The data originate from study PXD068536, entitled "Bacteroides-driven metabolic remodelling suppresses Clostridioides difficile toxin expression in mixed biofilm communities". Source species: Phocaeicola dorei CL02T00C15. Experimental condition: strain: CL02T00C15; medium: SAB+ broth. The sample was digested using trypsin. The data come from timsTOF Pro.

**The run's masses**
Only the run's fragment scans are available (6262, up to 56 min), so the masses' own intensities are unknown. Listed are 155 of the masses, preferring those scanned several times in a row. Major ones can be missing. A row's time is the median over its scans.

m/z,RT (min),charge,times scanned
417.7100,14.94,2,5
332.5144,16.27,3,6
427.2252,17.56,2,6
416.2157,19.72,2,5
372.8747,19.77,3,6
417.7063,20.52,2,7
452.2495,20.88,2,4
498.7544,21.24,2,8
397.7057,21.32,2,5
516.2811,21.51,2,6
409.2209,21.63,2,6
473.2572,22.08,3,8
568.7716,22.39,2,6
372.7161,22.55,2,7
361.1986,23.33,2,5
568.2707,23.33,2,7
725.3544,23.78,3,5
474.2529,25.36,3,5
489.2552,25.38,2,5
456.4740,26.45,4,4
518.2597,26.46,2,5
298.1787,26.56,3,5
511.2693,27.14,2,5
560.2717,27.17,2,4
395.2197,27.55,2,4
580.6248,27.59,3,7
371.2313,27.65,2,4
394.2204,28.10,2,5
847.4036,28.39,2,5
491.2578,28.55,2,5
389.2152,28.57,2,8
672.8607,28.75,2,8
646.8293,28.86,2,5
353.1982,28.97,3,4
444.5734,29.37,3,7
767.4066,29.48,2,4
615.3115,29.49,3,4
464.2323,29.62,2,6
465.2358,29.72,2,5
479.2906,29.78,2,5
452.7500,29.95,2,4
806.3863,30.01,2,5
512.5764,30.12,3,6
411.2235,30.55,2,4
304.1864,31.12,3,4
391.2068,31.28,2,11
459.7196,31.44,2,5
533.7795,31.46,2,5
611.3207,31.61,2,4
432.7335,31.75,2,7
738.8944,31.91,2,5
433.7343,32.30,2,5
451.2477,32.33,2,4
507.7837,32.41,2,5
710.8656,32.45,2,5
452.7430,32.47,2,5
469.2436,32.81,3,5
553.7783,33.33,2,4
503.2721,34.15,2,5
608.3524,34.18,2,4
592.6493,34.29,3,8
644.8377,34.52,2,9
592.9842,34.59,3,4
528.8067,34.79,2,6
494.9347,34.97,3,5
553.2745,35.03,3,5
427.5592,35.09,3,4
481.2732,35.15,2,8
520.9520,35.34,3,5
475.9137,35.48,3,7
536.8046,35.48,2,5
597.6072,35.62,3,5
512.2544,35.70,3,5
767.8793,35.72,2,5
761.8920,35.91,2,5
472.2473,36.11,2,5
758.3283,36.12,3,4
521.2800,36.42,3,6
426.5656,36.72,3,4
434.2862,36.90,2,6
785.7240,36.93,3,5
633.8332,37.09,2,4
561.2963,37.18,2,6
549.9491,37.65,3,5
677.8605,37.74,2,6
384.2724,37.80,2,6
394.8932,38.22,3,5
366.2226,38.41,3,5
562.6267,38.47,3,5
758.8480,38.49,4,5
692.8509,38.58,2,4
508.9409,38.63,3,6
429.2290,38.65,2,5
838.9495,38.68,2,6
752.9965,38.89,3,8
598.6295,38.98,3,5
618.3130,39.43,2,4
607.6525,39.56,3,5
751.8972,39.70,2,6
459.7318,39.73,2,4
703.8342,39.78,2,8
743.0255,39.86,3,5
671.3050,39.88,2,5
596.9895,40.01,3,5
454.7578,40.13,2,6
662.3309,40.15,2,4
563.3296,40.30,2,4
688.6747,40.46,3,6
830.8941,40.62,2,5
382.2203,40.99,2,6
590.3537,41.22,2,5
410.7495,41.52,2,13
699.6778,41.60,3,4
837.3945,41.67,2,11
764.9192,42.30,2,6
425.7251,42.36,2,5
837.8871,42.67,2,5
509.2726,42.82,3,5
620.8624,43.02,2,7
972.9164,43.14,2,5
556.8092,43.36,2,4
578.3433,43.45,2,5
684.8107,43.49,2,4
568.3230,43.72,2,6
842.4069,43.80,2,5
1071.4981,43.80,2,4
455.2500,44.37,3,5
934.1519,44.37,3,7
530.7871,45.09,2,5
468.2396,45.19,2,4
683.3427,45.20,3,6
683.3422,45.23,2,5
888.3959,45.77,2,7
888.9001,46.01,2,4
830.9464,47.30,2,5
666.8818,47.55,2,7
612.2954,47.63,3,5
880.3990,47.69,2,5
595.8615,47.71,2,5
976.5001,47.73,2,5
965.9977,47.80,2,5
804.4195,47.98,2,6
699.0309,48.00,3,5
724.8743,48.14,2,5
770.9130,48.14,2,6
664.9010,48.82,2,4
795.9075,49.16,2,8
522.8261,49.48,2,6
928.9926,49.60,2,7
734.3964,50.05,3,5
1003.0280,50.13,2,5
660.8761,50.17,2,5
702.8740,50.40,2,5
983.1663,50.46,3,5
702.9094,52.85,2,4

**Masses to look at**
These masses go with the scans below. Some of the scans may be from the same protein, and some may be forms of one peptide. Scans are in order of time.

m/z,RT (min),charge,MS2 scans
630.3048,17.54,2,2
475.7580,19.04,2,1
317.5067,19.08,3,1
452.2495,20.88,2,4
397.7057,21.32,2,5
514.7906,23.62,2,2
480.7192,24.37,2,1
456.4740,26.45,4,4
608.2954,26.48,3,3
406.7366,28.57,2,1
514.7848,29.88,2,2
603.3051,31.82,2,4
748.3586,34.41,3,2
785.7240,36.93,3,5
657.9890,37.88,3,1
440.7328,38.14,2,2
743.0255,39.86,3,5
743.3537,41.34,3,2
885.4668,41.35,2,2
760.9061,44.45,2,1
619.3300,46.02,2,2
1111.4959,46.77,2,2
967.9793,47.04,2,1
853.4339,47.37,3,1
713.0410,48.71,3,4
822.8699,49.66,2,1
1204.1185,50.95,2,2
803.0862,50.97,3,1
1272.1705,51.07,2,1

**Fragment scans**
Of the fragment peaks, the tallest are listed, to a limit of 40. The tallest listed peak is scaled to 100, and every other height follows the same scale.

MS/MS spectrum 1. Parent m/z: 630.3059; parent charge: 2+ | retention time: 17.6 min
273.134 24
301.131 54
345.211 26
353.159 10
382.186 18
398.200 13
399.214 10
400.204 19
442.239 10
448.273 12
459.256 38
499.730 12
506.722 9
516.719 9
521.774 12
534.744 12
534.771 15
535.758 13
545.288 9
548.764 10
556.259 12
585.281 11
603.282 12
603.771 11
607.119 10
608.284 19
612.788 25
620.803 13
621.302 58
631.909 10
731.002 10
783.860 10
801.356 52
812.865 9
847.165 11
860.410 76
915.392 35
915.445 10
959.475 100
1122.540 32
Matched peaks:
273.134  a2+
301.131  b2+
345.211  y3+
382.186  b3-H2O+
400.204  b3+
459.256  y4+
506.722  b9++
585.281  b5+
621.302  precursor-H2O++
801.356  b7+
860.410  y8+
915.392  b8+
959.475  y9+
1122.540  y10+
Sequence: HYVANTDNPTK [0.99]
Protein: SusD/RagB family nutrient-binding outer membrane lipoprotein (CE91St7_06680, A0A076IXJ2)

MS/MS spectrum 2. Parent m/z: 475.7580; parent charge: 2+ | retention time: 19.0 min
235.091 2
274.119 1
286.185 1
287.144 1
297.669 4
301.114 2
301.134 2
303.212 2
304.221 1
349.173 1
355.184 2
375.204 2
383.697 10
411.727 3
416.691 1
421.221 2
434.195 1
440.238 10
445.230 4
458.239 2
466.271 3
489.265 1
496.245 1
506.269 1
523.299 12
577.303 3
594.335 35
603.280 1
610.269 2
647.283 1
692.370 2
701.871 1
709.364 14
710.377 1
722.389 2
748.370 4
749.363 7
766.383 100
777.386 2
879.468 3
Matched peaks:
286.185  y2-NH3+
297.669  y5++
301.114  internal GDAG
303.212  y2+
355.184  y6++
383.697  y7++
440.238  y8++
466.271  y3+
506.269  y4-NH3+
523.299  y4+
577.303  y5-NH3+
594.335  y5+
709.364  y6+
748.370  y7-H2O+
749.363  y7-NH3+
766.383  y7+
879.468  y8+
Sequence: AIGDAGYKR [0.99]
Protein: Heme-binding protein (E1I98_05670, A0A4R4H8T5)

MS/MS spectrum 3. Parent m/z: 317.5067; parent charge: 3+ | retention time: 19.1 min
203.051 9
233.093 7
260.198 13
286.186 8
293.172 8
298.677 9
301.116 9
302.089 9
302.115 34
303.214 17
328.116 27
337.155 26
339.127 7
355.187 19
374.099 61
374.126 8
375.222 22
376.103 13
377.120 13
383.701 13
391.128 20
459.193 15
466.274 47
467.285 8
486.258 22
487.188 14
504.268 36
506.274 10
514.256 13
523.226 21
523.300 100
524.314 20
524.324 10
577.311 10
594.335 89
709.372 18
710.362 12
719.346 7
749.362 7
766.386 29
The same neutral mass as scan 2, in a different charge state and at about the same time. Recurring here: that scan's y2+, y3+, y4+, y5+, y6+, y6++, y7+ and y7++.
Matched peaks:
286.186  y2-NH3+
301.116  internal GDAG
303.214  y2+
355.187  y6++
383.701  y7++
466.274  y3+
506.274  y4-NH3+
523.300  y4+
577.311  y5-NH3+
594.335  y5+
709.372  y6+
749.362  y7-NH3+
766.386  y7+
Sequence: AIGDAGYKR [0.99]
Protein: Heme-binding protein (E1I98_05670, A0A4R4H8T5)

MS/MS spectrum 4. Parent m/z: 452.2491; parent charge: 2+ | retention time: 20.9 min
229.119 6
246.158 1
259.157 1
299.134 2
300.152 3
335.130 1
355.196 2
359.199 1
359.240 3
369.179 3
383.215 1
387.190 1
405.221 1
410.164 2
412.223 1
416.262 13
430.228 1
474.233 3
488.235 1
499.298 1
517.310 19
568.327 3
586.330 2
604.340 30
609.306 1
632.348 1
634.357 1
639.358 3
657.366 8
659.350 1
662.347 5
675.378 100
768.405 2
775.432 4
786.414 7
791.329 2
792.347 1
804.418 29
Matched peaks:
229.119  b2+
246.158  y2+
259.157  y5++
300.152  b3+
359.240  y3+
369.179  b4-H2O+
387.190  b4+
416.262  y4+
488.235  b5+
499.298  y5-H2O+
517.310  y5+
586.330  y6-H2O+
604.340  y6+
657.366  y7-H2O+
675.378  y7+
786.414  y8-H2O+
804.418  y8+
Sequence: VEASTGIAR [0.99]
Protein: Heme-binding protein (E1I98_05670, A0A4R4H8T5)

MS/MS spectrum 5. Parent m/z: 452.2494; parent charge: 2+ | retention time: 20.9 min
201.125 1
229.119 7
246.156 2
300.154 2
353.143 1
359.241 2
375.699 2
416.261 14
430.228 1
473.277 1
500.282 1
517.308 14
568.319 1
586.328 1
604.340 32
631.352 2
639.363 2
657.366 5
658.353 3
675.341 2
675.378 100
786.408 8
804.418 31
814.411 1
The same precursor as scan 4 and at about the same time. Recurring here: scan 4's b3+, y2+, y3+, y4+, y5+, y6+, y7+ and y8+.
Matched peaks:
201.125  a2+
229.119  b2+
246.156  y2+
300.154  b3+
359.241  y3+
416.261  y4+
500.282  y5-NH3+
517.308  y5+
586.328  y6-H2O+
604.340  y6+
657.366  y7-H2O+
675.378  y7+
786.408  y8-H2O+
804.418  y8+
Sequence: VEASTGIAR [0.99]
Protein: Heme-binding protein (E1I98_05670, A0A4R4H8T5)

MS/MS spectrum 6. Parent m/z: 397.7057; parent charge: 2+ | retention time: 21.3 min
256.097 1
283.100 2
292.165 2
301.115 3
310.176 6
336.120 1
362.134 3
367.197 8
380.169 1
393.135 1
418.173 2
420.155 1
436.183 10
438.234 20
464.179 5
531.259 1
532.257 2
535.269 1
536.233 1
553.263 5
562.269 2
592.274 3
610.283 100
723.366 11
Relative to scan 3, the neutral mass is about 156.10 Da lighter. Moved by the same mass: that scan's y3+ to 310.176 (y2+ here), y4+ to 367.197 (y3+ here), y5+ to 438.234 (y4+ here), y6+ to 553.263 (y5+ here), y7+ to 610.283 (y6+ here).
Matched peaks:
292.165  y2-H2O+
301.115  internal GDAG
310.176  y2+
367.197  y3+
438.234  y4+
536.233  y5-NH3+
553.263  y5+
592.274  y6-H2O+
610.283  y6+
723.366  y7+
Sequence: AIGDAGYK [0.99]
Protein: Heme-binding protein (E1I98_05670, A0A4R4H8T5)

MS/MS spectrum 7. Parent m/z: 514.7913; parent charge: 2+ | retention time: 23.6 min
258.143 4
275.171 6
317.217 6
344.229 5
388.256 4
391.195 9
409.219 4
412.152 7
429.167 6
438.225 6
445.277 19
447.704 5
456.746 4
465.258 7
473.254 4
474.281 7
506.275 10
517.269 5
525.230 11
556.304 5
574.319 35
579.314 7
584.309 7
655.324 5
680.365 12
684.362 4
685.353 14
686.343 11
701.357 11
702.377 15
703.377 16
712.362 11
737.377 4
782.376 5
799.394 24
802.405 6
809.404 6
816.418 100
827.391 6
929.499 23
Matched peaks:
258.143  y2-NH3+
275.171  y2+
388.256  y3+
445.277  y4+
456.746  y8-NH3++
465.258  y8++
506.275  precursor-NH3++
556.304  y5-H2O+
574.319  y5+
584.309  b5+
684.362  y6-H2O+
685.353  y6-NH3+
702.377  y6+
737.377  b7-NH3+
799.394  y7-NH3+
816.418  y7+
929.499  y8+
Sequence: VLNQEGLQK [0.99]
Protein: Protein GrpE (grpE, A0A4R4I5U3)

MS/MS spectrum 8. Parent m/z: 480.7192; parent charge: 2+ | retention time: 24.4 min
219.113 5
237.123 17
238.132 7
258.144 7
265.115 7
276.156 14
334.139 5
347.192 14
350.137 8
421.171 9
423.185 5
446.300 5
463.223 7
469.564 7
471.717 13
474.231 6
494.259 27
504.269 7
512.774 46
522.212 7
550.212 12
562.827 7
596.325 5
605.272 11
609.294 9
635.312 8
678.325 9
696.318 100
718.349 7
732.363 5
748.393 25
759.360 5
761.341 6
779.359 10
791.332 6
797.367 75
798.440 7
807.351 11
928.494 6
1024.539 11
Matched peaks:
219.113  internal FA
237.123  a2+
258.144  y2-H2O+
265.115  b2+
276.156  y2+
334.139  b3-H2O+
347.192  y3+
350.137  internal SDF
421.171  internal SDFA
471.717  precursor-H2O++
494.259  y4+
609.294  y5+
696.318  y6+
779.359  y7-H2O+
797.367  y7+
Sequence: YTSDFAEK [0.99]
Protein: Thiol peroxidase (tpx, A0A0K2HP10)

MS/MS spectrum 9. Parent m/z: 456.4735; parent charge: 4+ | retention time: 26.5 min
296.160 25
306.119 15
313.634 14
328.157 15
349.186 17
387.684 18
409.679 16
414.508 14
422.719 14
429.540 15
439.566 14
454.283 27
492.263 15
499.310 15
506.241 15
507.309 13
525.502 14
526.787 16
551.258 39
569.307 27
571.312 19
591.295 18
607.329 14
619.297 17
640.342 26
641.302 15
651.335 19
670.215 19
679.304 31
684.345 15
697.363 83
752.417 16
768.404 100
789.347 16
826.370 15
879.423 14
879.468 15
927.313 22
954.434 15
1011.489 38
Matched peaks:
349.186  y7++
454.283  y4+
506.241  y10++
569.307  y5+
640.342  y6+
697.363  y7+
768.404  y8+
879.423  y9-NH3+
1011.489  y10+
Sequence: TFESHPIDQAGADHGIK [0.90]
Protein: Heme-binding protein (E1I98_05670, A0A4R4H8T5)

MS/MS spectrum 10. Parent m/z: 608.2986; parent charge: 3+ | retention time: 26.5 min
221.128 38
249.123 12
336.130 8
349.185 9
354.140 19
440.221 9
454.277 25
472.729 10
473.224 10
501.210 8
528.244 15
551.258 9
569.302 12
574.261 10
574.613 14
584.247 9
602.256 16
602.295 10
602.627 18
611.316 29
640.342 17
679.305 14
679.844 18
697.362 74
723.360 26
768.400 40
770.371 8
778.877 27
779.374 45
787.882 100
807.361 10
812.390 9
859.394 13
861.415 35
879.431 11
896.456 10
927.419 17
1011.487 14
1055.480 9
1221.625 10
Same neutral mass as scan 9, at another charge and at about the same time. Shared peaks include that scan's y4+, y5+, y6+, y7+, y7++, y8+ and y10+.
Matched peaks:
221.128  a2+
249.123  b2+
336.130  internal ESH-H2O
349.185  y7++
354.140  internal ESH
440.221  y9-NH3++
454.277  y4+
501.210  internal FESH
528.244  b9++
569.302  y5+
574.261  a5+
574.613  y16+++
584.247  b5-H2O+
602.256  b5+
602.295  precursor-H2O+++
602.627  precursor-H2O+++ iso1
611.316  y12++
640.342  y6+
679.844  y13++
697.362  y7+
723.360  y14++
768.400  y8+
778.877  y15-H2O++
779.374  y15-NH3++
787.882  y15++
812.390  b7+
861.415  y16++
879.431  y9-NH3+
896.456  y9+
927.419  b8+
1011.487  y10+
1055.480  b9+
1221.625  y12+
Sequence: TFESHPIDQAGADHGIK [0.99]
Protein: Heme-binding protein (E1I98_05670, A0A4R4H8T5)

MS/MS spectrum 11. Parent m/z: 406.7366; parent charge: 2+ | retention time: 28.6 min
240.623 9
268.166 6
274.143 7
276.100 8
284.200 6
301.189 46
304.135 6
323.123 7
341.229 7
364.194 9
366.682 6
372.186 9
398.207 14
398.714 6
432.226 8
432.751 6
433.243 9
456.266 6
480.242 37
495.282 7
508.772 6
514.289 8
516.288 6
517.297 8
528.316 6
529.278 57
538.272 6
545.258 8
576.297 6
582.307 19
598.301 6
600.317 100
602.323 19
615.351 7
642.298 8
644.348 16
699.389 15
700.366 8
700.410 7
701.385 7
Matched peaks:
268.166  internal VAP
284.200  b3+
301.189  y3+
432.226  y4+
529.278  y5+
600.317  y6+
699.389  y7+
Sequence: IVAPMPGK [0.99]
Protein: Acetyl-CoA carboxylase biotin carboxyl carrier protein subunit (FSA04_23855, A0A5C6KE75)

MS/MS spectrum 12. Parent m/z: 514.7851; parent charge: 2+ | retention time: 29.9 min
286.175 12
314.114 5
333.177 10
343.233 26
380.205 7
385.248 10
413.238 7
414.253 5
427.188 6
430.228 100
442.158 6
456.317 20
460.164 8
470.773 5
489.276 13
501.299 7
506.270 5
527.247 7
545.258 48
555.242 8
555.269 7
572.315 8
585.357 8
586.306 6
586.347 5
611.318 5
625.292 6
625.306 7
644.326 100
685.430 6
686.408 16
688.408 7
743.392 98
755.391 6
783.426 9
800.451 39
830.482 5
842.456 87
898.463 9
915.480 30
Matched peaks:
286.175  b3+
333.177  y3+
385.248  b4+
413.238  internal VVVD
430.228  y4+
506.270  precursor-NH3++
527.247  y5-H2O+
545.258  y5+
644.326  y6+
743.392  y7+
842.456  y8+
Sequence: SVVVVDPEGK [0.99]
Protein: Thiol peroxidase (tpx, A0A0K2HP10)

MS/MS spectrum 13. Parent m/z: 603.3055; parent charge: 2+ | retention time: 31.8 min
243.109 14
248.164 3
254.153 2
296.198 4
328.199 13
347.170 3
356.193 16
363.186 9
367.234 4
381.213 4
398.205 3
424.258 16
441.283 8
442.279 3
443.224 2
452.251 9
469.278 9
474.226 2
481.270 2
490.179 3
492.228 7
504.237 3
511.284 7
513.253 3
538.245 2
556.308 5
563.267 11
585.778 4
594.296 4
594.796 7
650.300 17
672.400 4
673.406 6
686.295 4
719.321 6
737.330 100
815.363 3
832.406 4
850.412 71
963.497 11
Matched peaks:
243.109  b3+
248.164  y2+
328.199  a4+
356.193  b4+
363.186  y3+
441.283  a5+
452.251  b5-NH3+
469.278  b5+
474.226  y4-H2O+
492.228  y4+
556.308  b6+
563.267  y5+
594.296  precursor-H2O++
594.796  precursor-NH3++
650.300  y6+
719.321  y7-H2O+
737.330  y7+
832.406  y8-H2O+
850.412  y8+
963.497  y9+
Sequence: GANLLSSAEDTK [0.99]
Protein: Heme-binding protein (E1I98_05670, A0A4R4H8T5)

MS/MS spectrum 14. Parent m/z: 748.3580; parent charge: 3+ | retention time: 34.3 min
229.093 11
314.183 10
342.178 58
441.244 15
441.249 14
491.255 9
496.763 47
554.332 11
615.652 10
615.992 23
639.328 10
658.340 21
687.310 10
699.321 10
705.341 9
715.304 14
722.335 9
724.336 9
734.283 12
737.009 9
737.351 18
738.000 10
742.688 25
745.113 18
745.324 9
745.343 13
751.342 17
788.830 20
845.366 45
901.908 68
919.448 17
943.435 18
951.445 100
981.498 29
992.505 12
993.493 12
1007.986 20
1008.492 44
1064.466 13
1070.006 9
Matched peaks:
229.093  b2+
314.183  a3+
342.178  b3+
441.244  b4+
554.332  b5+
715.304  y13++
742.688  precursor-NH3+++
788.830  y14++
845.366  y15++
901.908  y16++
919.448  y17-CH4SO++
951.445  y17++
1007.986  y18++
1008.492  y18++ iso1
1064.466  y9+
Sequence: NNIVLLM[Oxidation]GHGNPDENYNANK [0.90]
Protein: Heme-binding protein (E1I98_05670, A0A4R4H8T5)

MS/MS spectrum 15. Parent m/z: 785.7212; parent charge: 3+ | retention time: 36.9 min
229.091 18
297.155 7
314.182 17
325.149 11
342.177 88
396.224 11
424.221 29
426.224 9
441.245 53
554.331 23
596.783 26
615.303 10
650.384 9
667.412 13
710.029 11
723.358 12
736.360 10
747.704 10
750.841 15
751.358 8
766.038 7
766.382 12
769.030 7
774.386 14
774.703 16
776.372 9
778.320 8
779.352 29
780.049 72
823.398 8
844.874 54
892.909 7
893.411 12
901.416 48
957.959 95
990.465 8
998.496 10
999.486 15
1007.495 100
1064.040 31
Relative to scan 14, the neutral mass is about 112.09 Da heavier. Shared peaks include scan 14's b2+, b3+, b4+ and b5+. Shifted by that mass, divided by the ion's charge: that scan's y14++ to 844.874 (y15++ here), y15++ to 901.416 (y16++ here), y16++ to 957.959 (y17++ here), y17++ to 1007.495 (y18++ here), y18++ to 1064.040 (y19++ here).
Matched peaks:
229.091  b2+
314.182  a3+
325.149  b3-NH3+
342.177  b3+
424.221  b4-NH3+
426.224  y7++
441.245  b4+
554.331  b5+
596.783  y10++
650.384  b6-NH3+
667.412  b6+
747.704  y20+++
750.841  y13++
779.352  y14++
780.049  precursor-NH3+++
844.874  y15++
892.909  y16-NH3++
893.411  y16-NH3++ iso1
901.416  y16++
957.959  y17++
998.496  y18-H2O++
1007.495  y18++
1064.040  y19++
Sequence: NNIVLLMGHGNPDENYNANKK [0.90]
Protein: Heme-binding protein (E1I98_05670, A0A4R4H8T5)

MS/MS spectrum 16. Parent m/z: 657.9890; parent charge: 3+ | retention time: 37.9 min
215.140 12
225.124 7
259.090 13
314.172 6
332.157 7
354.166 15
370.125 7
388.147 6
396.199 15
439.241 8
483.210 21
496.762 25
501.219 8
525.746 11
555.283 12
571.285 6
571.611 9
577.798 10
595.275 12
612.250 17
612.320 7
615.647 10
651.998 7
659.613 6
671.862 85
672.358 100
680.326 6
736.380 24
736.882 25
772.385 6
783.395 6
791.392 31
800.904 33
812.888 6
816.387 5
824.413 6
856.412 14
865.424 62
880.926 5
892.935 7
Matched peaks:
215.140  a2+
225.124  b2-H2O+
259.090  internal EE
354.166  b3-H2O+
396.199  y7++
439.241  internal PANR
483.210  b4-H2O+
501.219  b4+
525.746  b9-H2O++
595.275  y5+
612.250  b5-H2O+
651.998  precursor-H2O+++
671.862  y12++
672.358  y12++ iso1
736.380  y13++
736.882  y13++ iso1
791.392  y7+
800.904  y14++
856.412  y15-H2O++
865.424  y15++
Sequence: EIEEEPANRIPVEGFDK [0.90]
Protein: Heme-binding protein (E1I98_05670, A0A4R4H8T5)

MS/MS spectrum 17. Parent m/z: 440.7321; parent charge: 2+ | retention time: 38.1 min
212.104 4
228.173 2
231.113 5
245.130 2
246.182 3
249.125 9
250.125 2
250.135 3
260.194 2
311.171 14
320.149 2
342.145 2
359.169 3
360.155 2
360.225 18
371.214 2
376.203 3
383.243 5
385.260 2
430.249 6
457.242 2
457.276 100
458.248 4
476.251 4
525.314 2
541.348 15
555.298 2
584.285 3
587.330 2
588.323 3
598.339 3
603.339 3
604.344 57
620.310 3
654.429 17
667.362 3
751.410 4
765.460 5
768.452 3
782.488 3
Matched peaks:
212.104  internal PN
245.130  internal FP
246.182  y2+
249.125  a2+
311.171  internal PNV
359.169  internal FPN
360.225  y3+
457.276  y4+
587.330  y5-NH3+
604.344  y5+
751.410  y6+
Sequence: EFFPNVK [0.99]
Protein: SusD/RagB family nutrient-binding outer membrane lipoprotein (CE91St7_06680, A0A076IXJ2)

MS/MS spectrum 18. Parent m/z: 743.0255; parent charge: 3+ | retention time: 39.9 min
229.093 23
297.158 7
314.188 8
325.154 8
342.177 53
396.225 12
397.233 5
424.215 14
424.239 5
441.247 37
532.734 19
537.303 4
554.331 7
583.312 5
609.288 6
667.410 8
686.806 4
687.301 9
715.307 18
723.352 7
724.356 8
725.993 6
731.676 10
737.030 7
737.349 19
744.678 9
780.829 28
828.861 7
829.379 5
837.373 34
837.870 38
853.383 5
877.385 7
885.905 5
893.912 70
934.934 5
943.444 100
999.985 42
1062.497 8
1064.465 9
Compared with scan 14, this peptide measures about 16.00 Da lighter. The peaks in common include scan 14's b2+, b3+, b4+, b5+, y9+ and y13++. Moved by the same mass, divided by the ion's charge: that scan's y14++ to 780.829, y15++ to 837.373, y16++ to 893.912, y17++ to 943.444, y18++ to 999.985.
Matched peaks:
229.093  b2+
325.154  b3-NH3+
342.177  b3+
424.215  b4-NH3+
441.247  b4+
532.734  y9++
537.303  b5-NH3+
554.331  b5+
609.288  y5+
667.410  b6+
686.806  y12++
715.307  y13++
723.352  y6+
737.030  precursor-H2O+++
737.349  precursor-NH3+++
780.829  y14++
828.861  y15-NH3++
837.373  y15++
837.870  y15++ iso1
893.912  y16++
934.934  y17-NH3++
943.444  y17++
999.985  y18++
1064.465  y9+
Sequence: NNIVLLMGHGNPDENYNANK [0.99]
Protein: Heme-binding protein (E1I98_05670, A0A4R4H8T5)

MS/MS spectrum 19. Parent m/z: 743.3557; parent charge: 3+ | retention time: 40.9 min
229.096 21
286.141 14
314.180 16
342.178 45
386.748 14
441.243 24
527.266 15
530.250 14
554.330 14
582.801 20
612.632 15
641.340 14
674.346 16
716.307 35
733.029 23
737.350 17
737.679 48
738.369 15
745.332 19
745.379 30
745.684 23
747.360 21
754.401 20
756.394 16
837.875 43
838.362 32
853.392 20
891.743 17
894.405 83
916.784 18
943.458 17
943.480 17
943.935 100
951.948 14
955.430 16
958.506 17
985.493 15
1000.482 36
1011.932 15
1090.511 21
Matched peaks:
229.096  b2+
314.180  a3+
342.178  b3+
441.243  b4+
554.330  b5+
582.801  b11++
737.350  precursor-H2O+++
737.679  precursor-NH3+++
837.875  y15++
894.405  y16++
943.935  y17++
1000.482  y18++
Sequence: NNIVLLMGHGN[Deamidated]PDENYNANK [0.20]; NNIVLLMGHGNPDENYN[Deamidated]ANK [0.20]; NNIVLLMGHGNPDENYNAN[Deamidated]K [0.20]; NNIVLLMGHGNPDEN[Deamidated]YNANK [0.15]
Protein: Heme-binding protein (E1I98_05670, A0A4R4H8T5), if the peptide is right

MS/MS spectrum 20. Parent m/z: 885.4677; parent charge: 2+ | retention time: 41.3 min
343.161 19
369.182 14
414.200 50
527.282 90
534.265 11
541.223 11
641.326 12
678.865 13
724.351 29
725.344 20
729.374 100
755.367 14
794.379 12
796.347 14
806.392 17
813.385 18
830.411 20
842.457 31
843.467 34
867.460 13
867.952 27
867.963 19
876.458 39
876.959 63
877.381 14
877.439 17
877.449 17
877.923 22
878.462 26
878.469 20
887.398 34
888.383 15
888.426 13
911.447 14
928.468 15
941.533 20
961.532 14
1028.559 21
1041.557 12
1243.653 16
Matched peaks:
343.161  b4+
414.200  b5+
527.282  b6+
641.326  b7+
678.865  y13++
724.351  b8-H2O+
725.344  b8-NH3+
729.374  y7+
842.457  y8+
876.458  precursor-H2O++
876.959  precursor-NH3++
911.447  b10-NH3+
928.468  b10+
941.533  y9+
1028.559  y10+
1041.557  b11+
1243.653  y12+
Sequence: EAAAAINTSVLPVEAEGK [0.90]
Protein: SusD/RagB family nutrient-binding outer membrane lipoprotein (CE91St7_06680, A0A076IXJ2)

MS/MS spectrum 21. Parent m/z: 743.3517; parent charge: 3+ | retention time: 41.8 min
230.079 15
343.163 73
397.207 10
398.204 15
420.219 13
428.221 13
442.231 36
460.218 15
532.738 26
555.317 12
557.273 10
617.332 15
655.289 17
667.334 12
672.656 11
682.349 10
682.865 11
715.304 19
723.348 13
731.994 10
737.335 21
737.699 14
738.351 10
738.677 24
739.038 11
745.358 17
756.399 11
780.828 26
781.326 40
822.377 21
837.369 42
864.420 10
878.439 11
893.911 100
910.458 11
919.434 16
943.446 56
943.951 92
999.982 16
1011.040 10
Compared with scan 18, this peptide measures about 0.98 Da heavier. Recurring here: scan 18's y6+, y9++, y13++, y14++, y15++, y16++, y17++ and y18++. Shifted by that mass: that scan's b2+ to 230.079, b3+ to 343.163, b4+ to 442.231, b5+ to 555.317.
Matched peaks:
230.079  b2+
343.163  b3+
442.231  b4+
532.738  y9++
555.317  b5+
715.304  y13++
723.348  y6+
737.335  precursor-H2O+++
780.828  y14++
781.326  y14++ iso1
837.369  y15++
893.911  y16++
943.446  y17++
943.951  y17++ iso1
999.982  y18++
Sequence: N[Deamidated]NIVLLMGHGNPDENYNANK [0.55]; NN[Deamidated]IVLLMGHGNPDENYNANK [0.30]
Protein: Heme-binding protein (E1I98_05670, A0A4R4H8T5)

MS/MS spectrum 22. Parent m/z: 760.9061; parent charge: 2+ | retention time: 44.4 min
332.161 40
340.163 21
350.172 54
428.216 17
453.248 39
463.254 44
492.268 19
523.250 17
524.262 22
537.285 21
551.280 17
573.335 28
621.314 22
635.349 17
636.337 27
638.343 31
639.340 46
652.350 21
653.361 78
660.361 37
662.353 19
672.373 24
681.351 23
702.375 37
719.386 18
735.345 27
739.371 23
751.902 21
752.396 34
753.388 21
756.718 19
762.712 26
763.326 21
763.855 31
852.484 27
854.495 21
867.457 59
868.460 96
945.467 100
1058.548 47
Matched peaks:
332.161  b3-H2O+
350.172  b3+
463.254  b4+
573.335  y5+
672.373  b6-H2O+
702.375  y6+
751.902  precursor-H2O++
752.396  precursor-NH3++
945.467  y8+
1058.548  y9+
Sequence: TTFIINEEGVIER [0.90]
Protein: thioredoxin-dependent peroxiredoxin (FSA04_10165, A0A5C6K2A3)

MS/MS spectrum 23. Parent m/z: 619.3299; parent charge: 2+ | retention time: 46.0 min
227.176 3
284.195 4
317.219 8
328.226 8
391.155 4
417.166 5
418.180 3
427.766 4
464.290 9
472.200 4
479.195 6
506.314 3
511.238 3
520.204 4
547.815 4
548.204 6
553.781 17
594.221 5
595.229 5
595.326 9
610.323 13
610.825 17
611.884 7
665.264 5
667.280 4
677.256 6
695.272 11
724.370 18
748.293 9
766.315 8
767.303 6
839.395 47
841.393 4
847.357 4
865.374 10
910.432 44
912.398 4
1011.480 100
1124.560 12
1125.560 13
Matched peaks:
227.176  b2+
317.219  y3+
328.226  b3+
464.290  y4+
479.195  internal EMFA
553.781  y10-H2O++
595.326  y5+
610.323  precursor-H2O++
610.825  precursor-H2O++ iso1
724.370  y6+
839.395  y7+
910.432  y8+
1011.480  y9+
1124.560  y10+
1125.560  y10+ iso1
Sequence: ILTADEMFAVK [0.99]
Protein: SusD/RagB family nutrient-binding outer membrane lipoprotein (CE91St7_06680, A0A076IXJ2)

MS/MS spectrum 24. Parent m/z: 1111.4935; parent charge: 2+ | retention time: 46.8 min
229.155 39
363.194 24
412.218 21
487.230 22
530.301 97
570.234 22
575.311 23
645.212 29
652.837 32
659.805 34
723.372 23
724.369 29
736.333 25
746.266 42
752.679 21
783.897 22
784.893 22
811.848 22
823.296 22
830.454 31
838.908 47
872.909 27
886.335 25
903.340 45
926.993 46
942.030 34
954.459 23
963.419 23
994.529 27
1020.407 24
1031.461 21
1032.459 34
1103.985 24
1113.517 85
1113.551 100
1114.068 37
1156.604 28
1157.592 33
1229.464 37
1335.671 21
Matched peaks:
830.454  y8+
903.340  b8+
1156.604  y10+
1229.464  b10+
Sequence: YSDDYTSAYYYPDLSASIK [0.60]
Protein: SusD/RagB family nutrient-binding outer membrane lipoprotein (CE91St7_06680, A0A076IXJ2), if the peptide is right

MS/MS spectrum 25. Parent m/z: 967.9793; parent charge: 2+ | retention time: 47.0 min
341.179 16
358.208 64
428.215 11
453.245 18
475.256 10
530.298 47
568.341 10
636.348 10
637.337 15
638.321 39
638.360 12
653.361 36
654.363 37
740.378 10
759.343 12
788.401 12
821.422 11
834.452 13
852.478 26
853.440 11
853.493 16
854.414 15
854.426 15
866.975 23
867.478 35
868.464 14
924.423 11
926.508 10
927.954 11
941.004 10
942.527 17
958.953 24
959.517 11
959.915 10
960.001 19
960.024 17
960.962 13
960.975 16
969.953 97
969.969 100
Matched peaks:
341.179  y3-NH3+
358.208  y3+
475.256  b4+
568.341  y5+
638.321  b5+
853.440  y8+
Sequence: DFVLYTVDENGNPIPNK [0.90]
Protein: SusD/RagB family nutrient-binding outer membrane lipoprotein (CE91St7_06680, A0A076IXJ2)

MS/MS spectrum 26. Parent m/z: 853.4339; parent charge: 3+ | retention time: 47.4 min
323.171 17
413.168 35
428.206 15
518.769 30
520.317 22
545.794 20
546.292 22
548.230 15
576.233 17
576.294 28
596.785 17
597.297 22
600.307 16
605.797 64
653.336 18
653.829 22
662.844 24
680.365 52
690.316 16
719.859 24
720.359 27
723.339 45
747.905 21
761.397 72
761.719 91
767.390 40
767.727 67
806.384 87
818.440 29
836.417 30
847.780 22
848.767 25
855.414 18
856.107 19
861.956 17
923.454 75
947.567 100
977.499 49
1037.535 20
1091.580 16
Matched peaks:
413.168  internal PGEE
518.769  y9++
576.233  internal PGEEY
576.294  y5+
600.307  y10++
680.365  b13++
723.339  y6+
806.384  y14++
818.440  b15++
836.417  y7+
847.780  precursor-NH3+++
861.956  b16++
923.454  y8+
947.567  b9+
1037.535  y18++
Sequence: VAVQSLHVIPGEEYLSLM[Oxidation]NTDVK [0.90]
Protein: Heme-binding protein (E1I98_05670, A0A4R4H8T5)

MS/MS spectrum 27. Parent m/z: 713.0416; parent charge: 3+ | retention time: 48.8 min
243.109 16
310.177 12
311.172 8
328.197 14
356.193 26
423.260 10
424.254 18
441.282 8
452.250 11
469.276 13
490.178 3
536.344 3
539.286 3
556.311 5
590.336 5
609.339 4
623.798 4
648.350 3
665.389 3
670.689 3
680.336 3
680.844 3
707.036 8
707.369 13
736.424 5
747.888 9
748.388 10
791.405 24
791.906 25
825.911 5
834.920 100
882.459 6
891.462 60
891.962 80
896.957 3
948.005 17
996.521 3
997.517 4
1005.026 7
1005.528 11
Relative to scan 13, the neutral mass is about 931.51 Da heavier. Shared peaks include scan 13's b3+, b4+, b5+ and b6+.
Matched peaks:
243.109  b3+
310.177  y2+
328.197  a4+
356.193  b4+
423.260  y3+
441.282  a5+
452.250  b5-NH3+
469.276  b5+
536.344  y4+
539.286  b6-NH3+
556.311  b6+
590.336  y10++
665.389  y5+
707.036  precursor-H2O+++
707.369  precursor-NH3+++
736.424  y6+
747.888  y13++
748.388  y13++ iso1
791.405  y14++
791.906  y14++ iso1
825.911  y15-H2O++
834.920  y15++
882.459  y16-H2O++
891.462  y16++
891.962  y16++ iso1
948.005  y17++
996.521  y18-NH3++
1005.026  y18++
1005.528  y18++ iso1
Sequence: GANLLSSAEDTKDVAEILYK [0.99]
Protein: Heme-binding protein (E1I98_05670, A0A4R4H8T5)

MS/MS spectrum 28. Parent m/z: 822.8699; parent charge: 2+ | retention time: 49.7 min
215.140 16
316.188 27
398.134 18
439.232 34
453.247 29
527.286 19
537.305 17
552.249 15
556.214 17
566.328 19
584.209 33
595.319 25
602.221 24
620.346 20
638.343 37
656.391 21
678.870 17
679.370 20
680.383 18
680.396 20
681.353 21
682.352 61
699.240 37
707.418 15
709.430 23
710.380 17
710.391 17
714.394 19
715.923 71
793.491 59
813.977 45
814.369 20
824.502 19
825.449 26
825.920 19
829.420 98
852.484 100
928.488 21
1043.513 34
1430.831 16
Matched peaks:
398.134  b4-H2O+
439.232  y3+
584.209  b5-H2O+
595.319  y5+
602.221  b5+
682.352  y6+
699.240  b6-H2O+
829.420  y7+
928.488  y8+
1043.513  y9+
Sequence: ENDGWDVFSGVYTR [0.90]
Protein: SusD/RagB family nutrient-binding outer membrane lipoprotein (CE91St7_06680, A0A076IXJ2)

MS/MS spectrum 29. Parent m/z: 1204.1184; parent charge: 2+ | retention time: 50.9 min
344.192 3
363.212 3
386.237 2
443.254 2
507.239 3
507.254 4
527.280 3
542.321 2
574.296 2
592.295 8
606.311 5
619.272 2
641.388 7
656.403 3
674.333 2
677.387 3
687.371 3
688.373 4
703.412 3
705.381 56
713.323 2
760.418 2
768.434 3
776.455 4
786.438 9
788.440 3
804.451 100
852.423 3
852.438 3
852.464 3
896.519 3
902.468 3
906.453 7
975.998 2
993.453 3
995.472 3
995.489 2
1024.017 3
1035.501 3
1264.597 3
Matched peaks:
344.192  b3-H2O+
574.296  b5-H2O+
592.295  b5+
677.387  a6+
687.371  b6-H2O+
705.381  b6+
776.455  a7+
786.438  b7-H2O+
804.451  b7+
906.453  y8+
1035.501  y9+
1264.597  y11+
Sequence: VVYTELVPEITQEPDYEAALK [0.90]
Protein: Thiol peroxidase (tpx, A0A0K2HP10)

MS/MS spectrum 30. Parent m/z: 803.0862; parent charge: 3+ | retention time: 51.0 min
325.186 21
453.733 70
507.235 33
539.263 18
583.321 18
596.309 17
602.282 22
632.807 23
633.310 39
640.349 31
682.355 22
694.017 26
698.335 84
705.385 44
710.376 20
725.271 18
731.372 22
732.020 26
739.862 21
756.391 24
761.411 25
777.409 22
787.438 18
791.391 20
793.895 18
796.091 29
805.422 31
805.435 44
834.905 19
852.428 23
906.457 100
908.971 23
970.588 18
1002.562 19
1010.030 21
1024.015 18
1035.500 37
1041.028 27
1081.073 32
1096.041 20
Same neutral mass as scan 29, at another charge and at about the same time. The peaks in common include that scan's b6+, y8+ and y9+.
Matched peaks:
453.733  y8++
632.807  y11++
698.335  internal PEITQE
705.385  b6+
791.391  y7-H2O+
906.457  y8+
1035.500  y9+
1096.041  y19-H2O++
Sequence: VVYTELVPEITQEPDYEAALK [0.60]
Protein: Thiol peroxidase (tpx, A0A0K2HP10), if the peptide is right

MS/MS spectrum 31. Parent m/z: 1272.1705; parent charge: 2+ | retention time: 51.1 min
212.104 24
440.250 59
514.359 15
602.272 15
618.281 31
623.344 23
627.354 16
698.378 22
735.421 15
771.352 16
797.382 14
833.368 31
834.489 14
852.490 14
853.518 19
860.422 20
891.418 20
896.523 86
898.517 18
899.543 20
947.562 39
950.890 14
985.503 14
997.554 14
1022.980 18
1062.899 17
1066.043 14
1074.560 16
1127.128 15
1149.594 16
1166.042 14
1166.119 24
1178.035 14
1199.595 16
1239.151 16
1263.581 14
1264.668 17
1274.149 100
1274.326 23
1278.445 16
Matched peaks:
735.421  b7+
834.489  b8+
947.562  b9+
Sequence: VAVQSLHVIPGEEYLSLMNTDVK with an M+1 precursor [0.25]
Protein: Heme-binding protein (E1I98_05670, A0A4R4H8T5), if the peptide is right

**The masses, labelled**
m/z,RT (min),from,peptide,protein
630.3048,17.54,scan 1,HYVANTDNPTK,SusD/RagB family nutrient-binding outer membrane lipoprotein (A0A076IXJ2)
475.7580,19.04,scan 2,AIGDAGYKR,Heme-binding protein (A0A4R4H8T5)
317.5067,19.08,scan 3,AIGDAGYKR,Heme-binding protein (A0A4R4H8T5)
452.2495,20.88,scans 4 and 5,VEASTGIAR,Heme-binding protein (A0A4R4H8T5)
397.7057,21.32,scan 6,AIGDAGYK,Heme-binding protein (A0A4R4H8T5)
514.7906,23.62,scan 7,VLNQEGLQK,grpE
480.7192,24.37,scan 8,YTSDFAEK,tpx
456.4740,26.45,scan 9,TFESHPIDQAGADHGIK,Heme-binding protein (A0A4R4H8T5)
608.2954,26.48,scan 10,TFESHPIDQAGADHGIK,Heme-binding protein (A0A4R4H8T5)
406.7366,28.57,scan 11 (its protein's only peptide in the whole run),IVAPMPGK,Acetyl-CoA carboxylase biotin carboxyl carrier protein subunit (A0A5C6KE75) (rests on one peptide)
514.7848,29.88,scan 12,SVVVVDPEGK,tpx
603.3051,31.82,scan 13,GANLLSSAEDTK,Heme-binding protein (A0A4R4H8T5)
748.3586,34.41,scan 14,NNIVLLM[Oxidation]GHGNPDENYNANK,Heme-binding protein (A0A4R4H8T5)
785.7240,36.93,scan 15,NNIVLLMGHGNPDENYNANKK,Heme-binding protein (A0A4R4H8T5)
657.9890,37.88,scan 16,EIEEEPANRIPVEGFDK,Heme-binding protein (A0A4R4H8T5)
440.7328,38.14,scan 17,EFFPNVK,SusD/RagB family nutrient-binding outer membrane lipoprotein (A0A076IXJ2)
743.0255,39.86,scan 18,NNIVLLMGHGNPDENYNANK,Heme-binding protein (A0A4R4H8T5)
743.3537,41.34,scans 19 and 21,N[Deamidated]NIVLLMGHGNPDENYNANK (site uncertain),Heme-binding protein (A0A4R4H8T5)
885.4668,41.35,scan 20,EAAAAINTSVLPVEAEGK,SusD/RagB family nutrient-binding outer membrane lipoprotein (A0A076IXJ2)
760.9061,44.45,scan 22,TTFIINEEGVIER,thioredoxin-dependent peroxiredoxin (A0A5C6K2A3)
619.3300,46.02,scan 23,ILTADEMFAVK,SusD/RagB family nutrient-binding outer membrane lipoprotein (A0A076IXJ2)
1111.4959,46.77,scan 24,YSDDYTSAYYYPDLSASIK (uncertain),"SusD/RagB family nutrient-binding outer membrane lipoprotein (A0A076IXJ2), if the peptide is right"
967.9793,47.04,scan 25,DFVLYTVDENGNPIPNK,SusD/RagB family nutrient-binding outer membrane lipoprotein (A0A076IXJ2)
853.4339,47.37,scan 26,VAVQSLHVIPGEEYLSLM[Oxidation]NTDVK,Heme-binding protein (A0A4R4H8T5)
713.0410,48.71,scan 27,GANLLSSAEDTKDVAEILYK,Heme-binding protein (A0A4R4H8T5)
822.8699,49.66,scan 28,ENDGWDVFSGVYTR,SusD/RagB family nutrient-binding outer membrane lipoprotein (A0A076IXJ2)
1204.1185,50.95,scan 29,VVYTELVPEITQEPDYEAALK,tpx
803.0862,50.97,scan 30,VVYTELVPEITQEPDYEAALK (uncertain),"tpx, if the peptide is right"
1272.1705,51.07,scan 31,VAVQSLHVIPGEEYLSLMNTDVK with an M+1 precursor (only a guess),"Heme-binding protein (A0A4R4H8T5), if the peptide is right"

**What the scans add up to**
- Scans 1, 17, 20, 23, 25 and 28: 6 peptides of SusD/RagB family nutrient-binding outer membrane lipoprotein (CE91St7_06680, A0A076IXJ2). These scans cover residues 126-132, 181-198, 248-272, 319-329 and 370-386 of its 656 residues. Scan 24 may belong here too.
- Scans 2, 3, 4, 5, 6, 9, 10, 13, 14, 15, 16, 18, 21, 26 and 27: 10 peptides of Heme-binding protein (E1I98_05670, A0A4R4H8T5). These scans cover residues 96-104, 113-144, 160-179, 189-209, 242-258 and 340-356 of its 398 residues. Scans 19 and 31 may belong here too.
- Scans 8, 12 and 29: 3 peptides of Thiol peroxidase (tpx, A0A0K2HP10). These scans cover residues 110-117 and 134-164 of its 167 residues. Scan 30 may belong here too.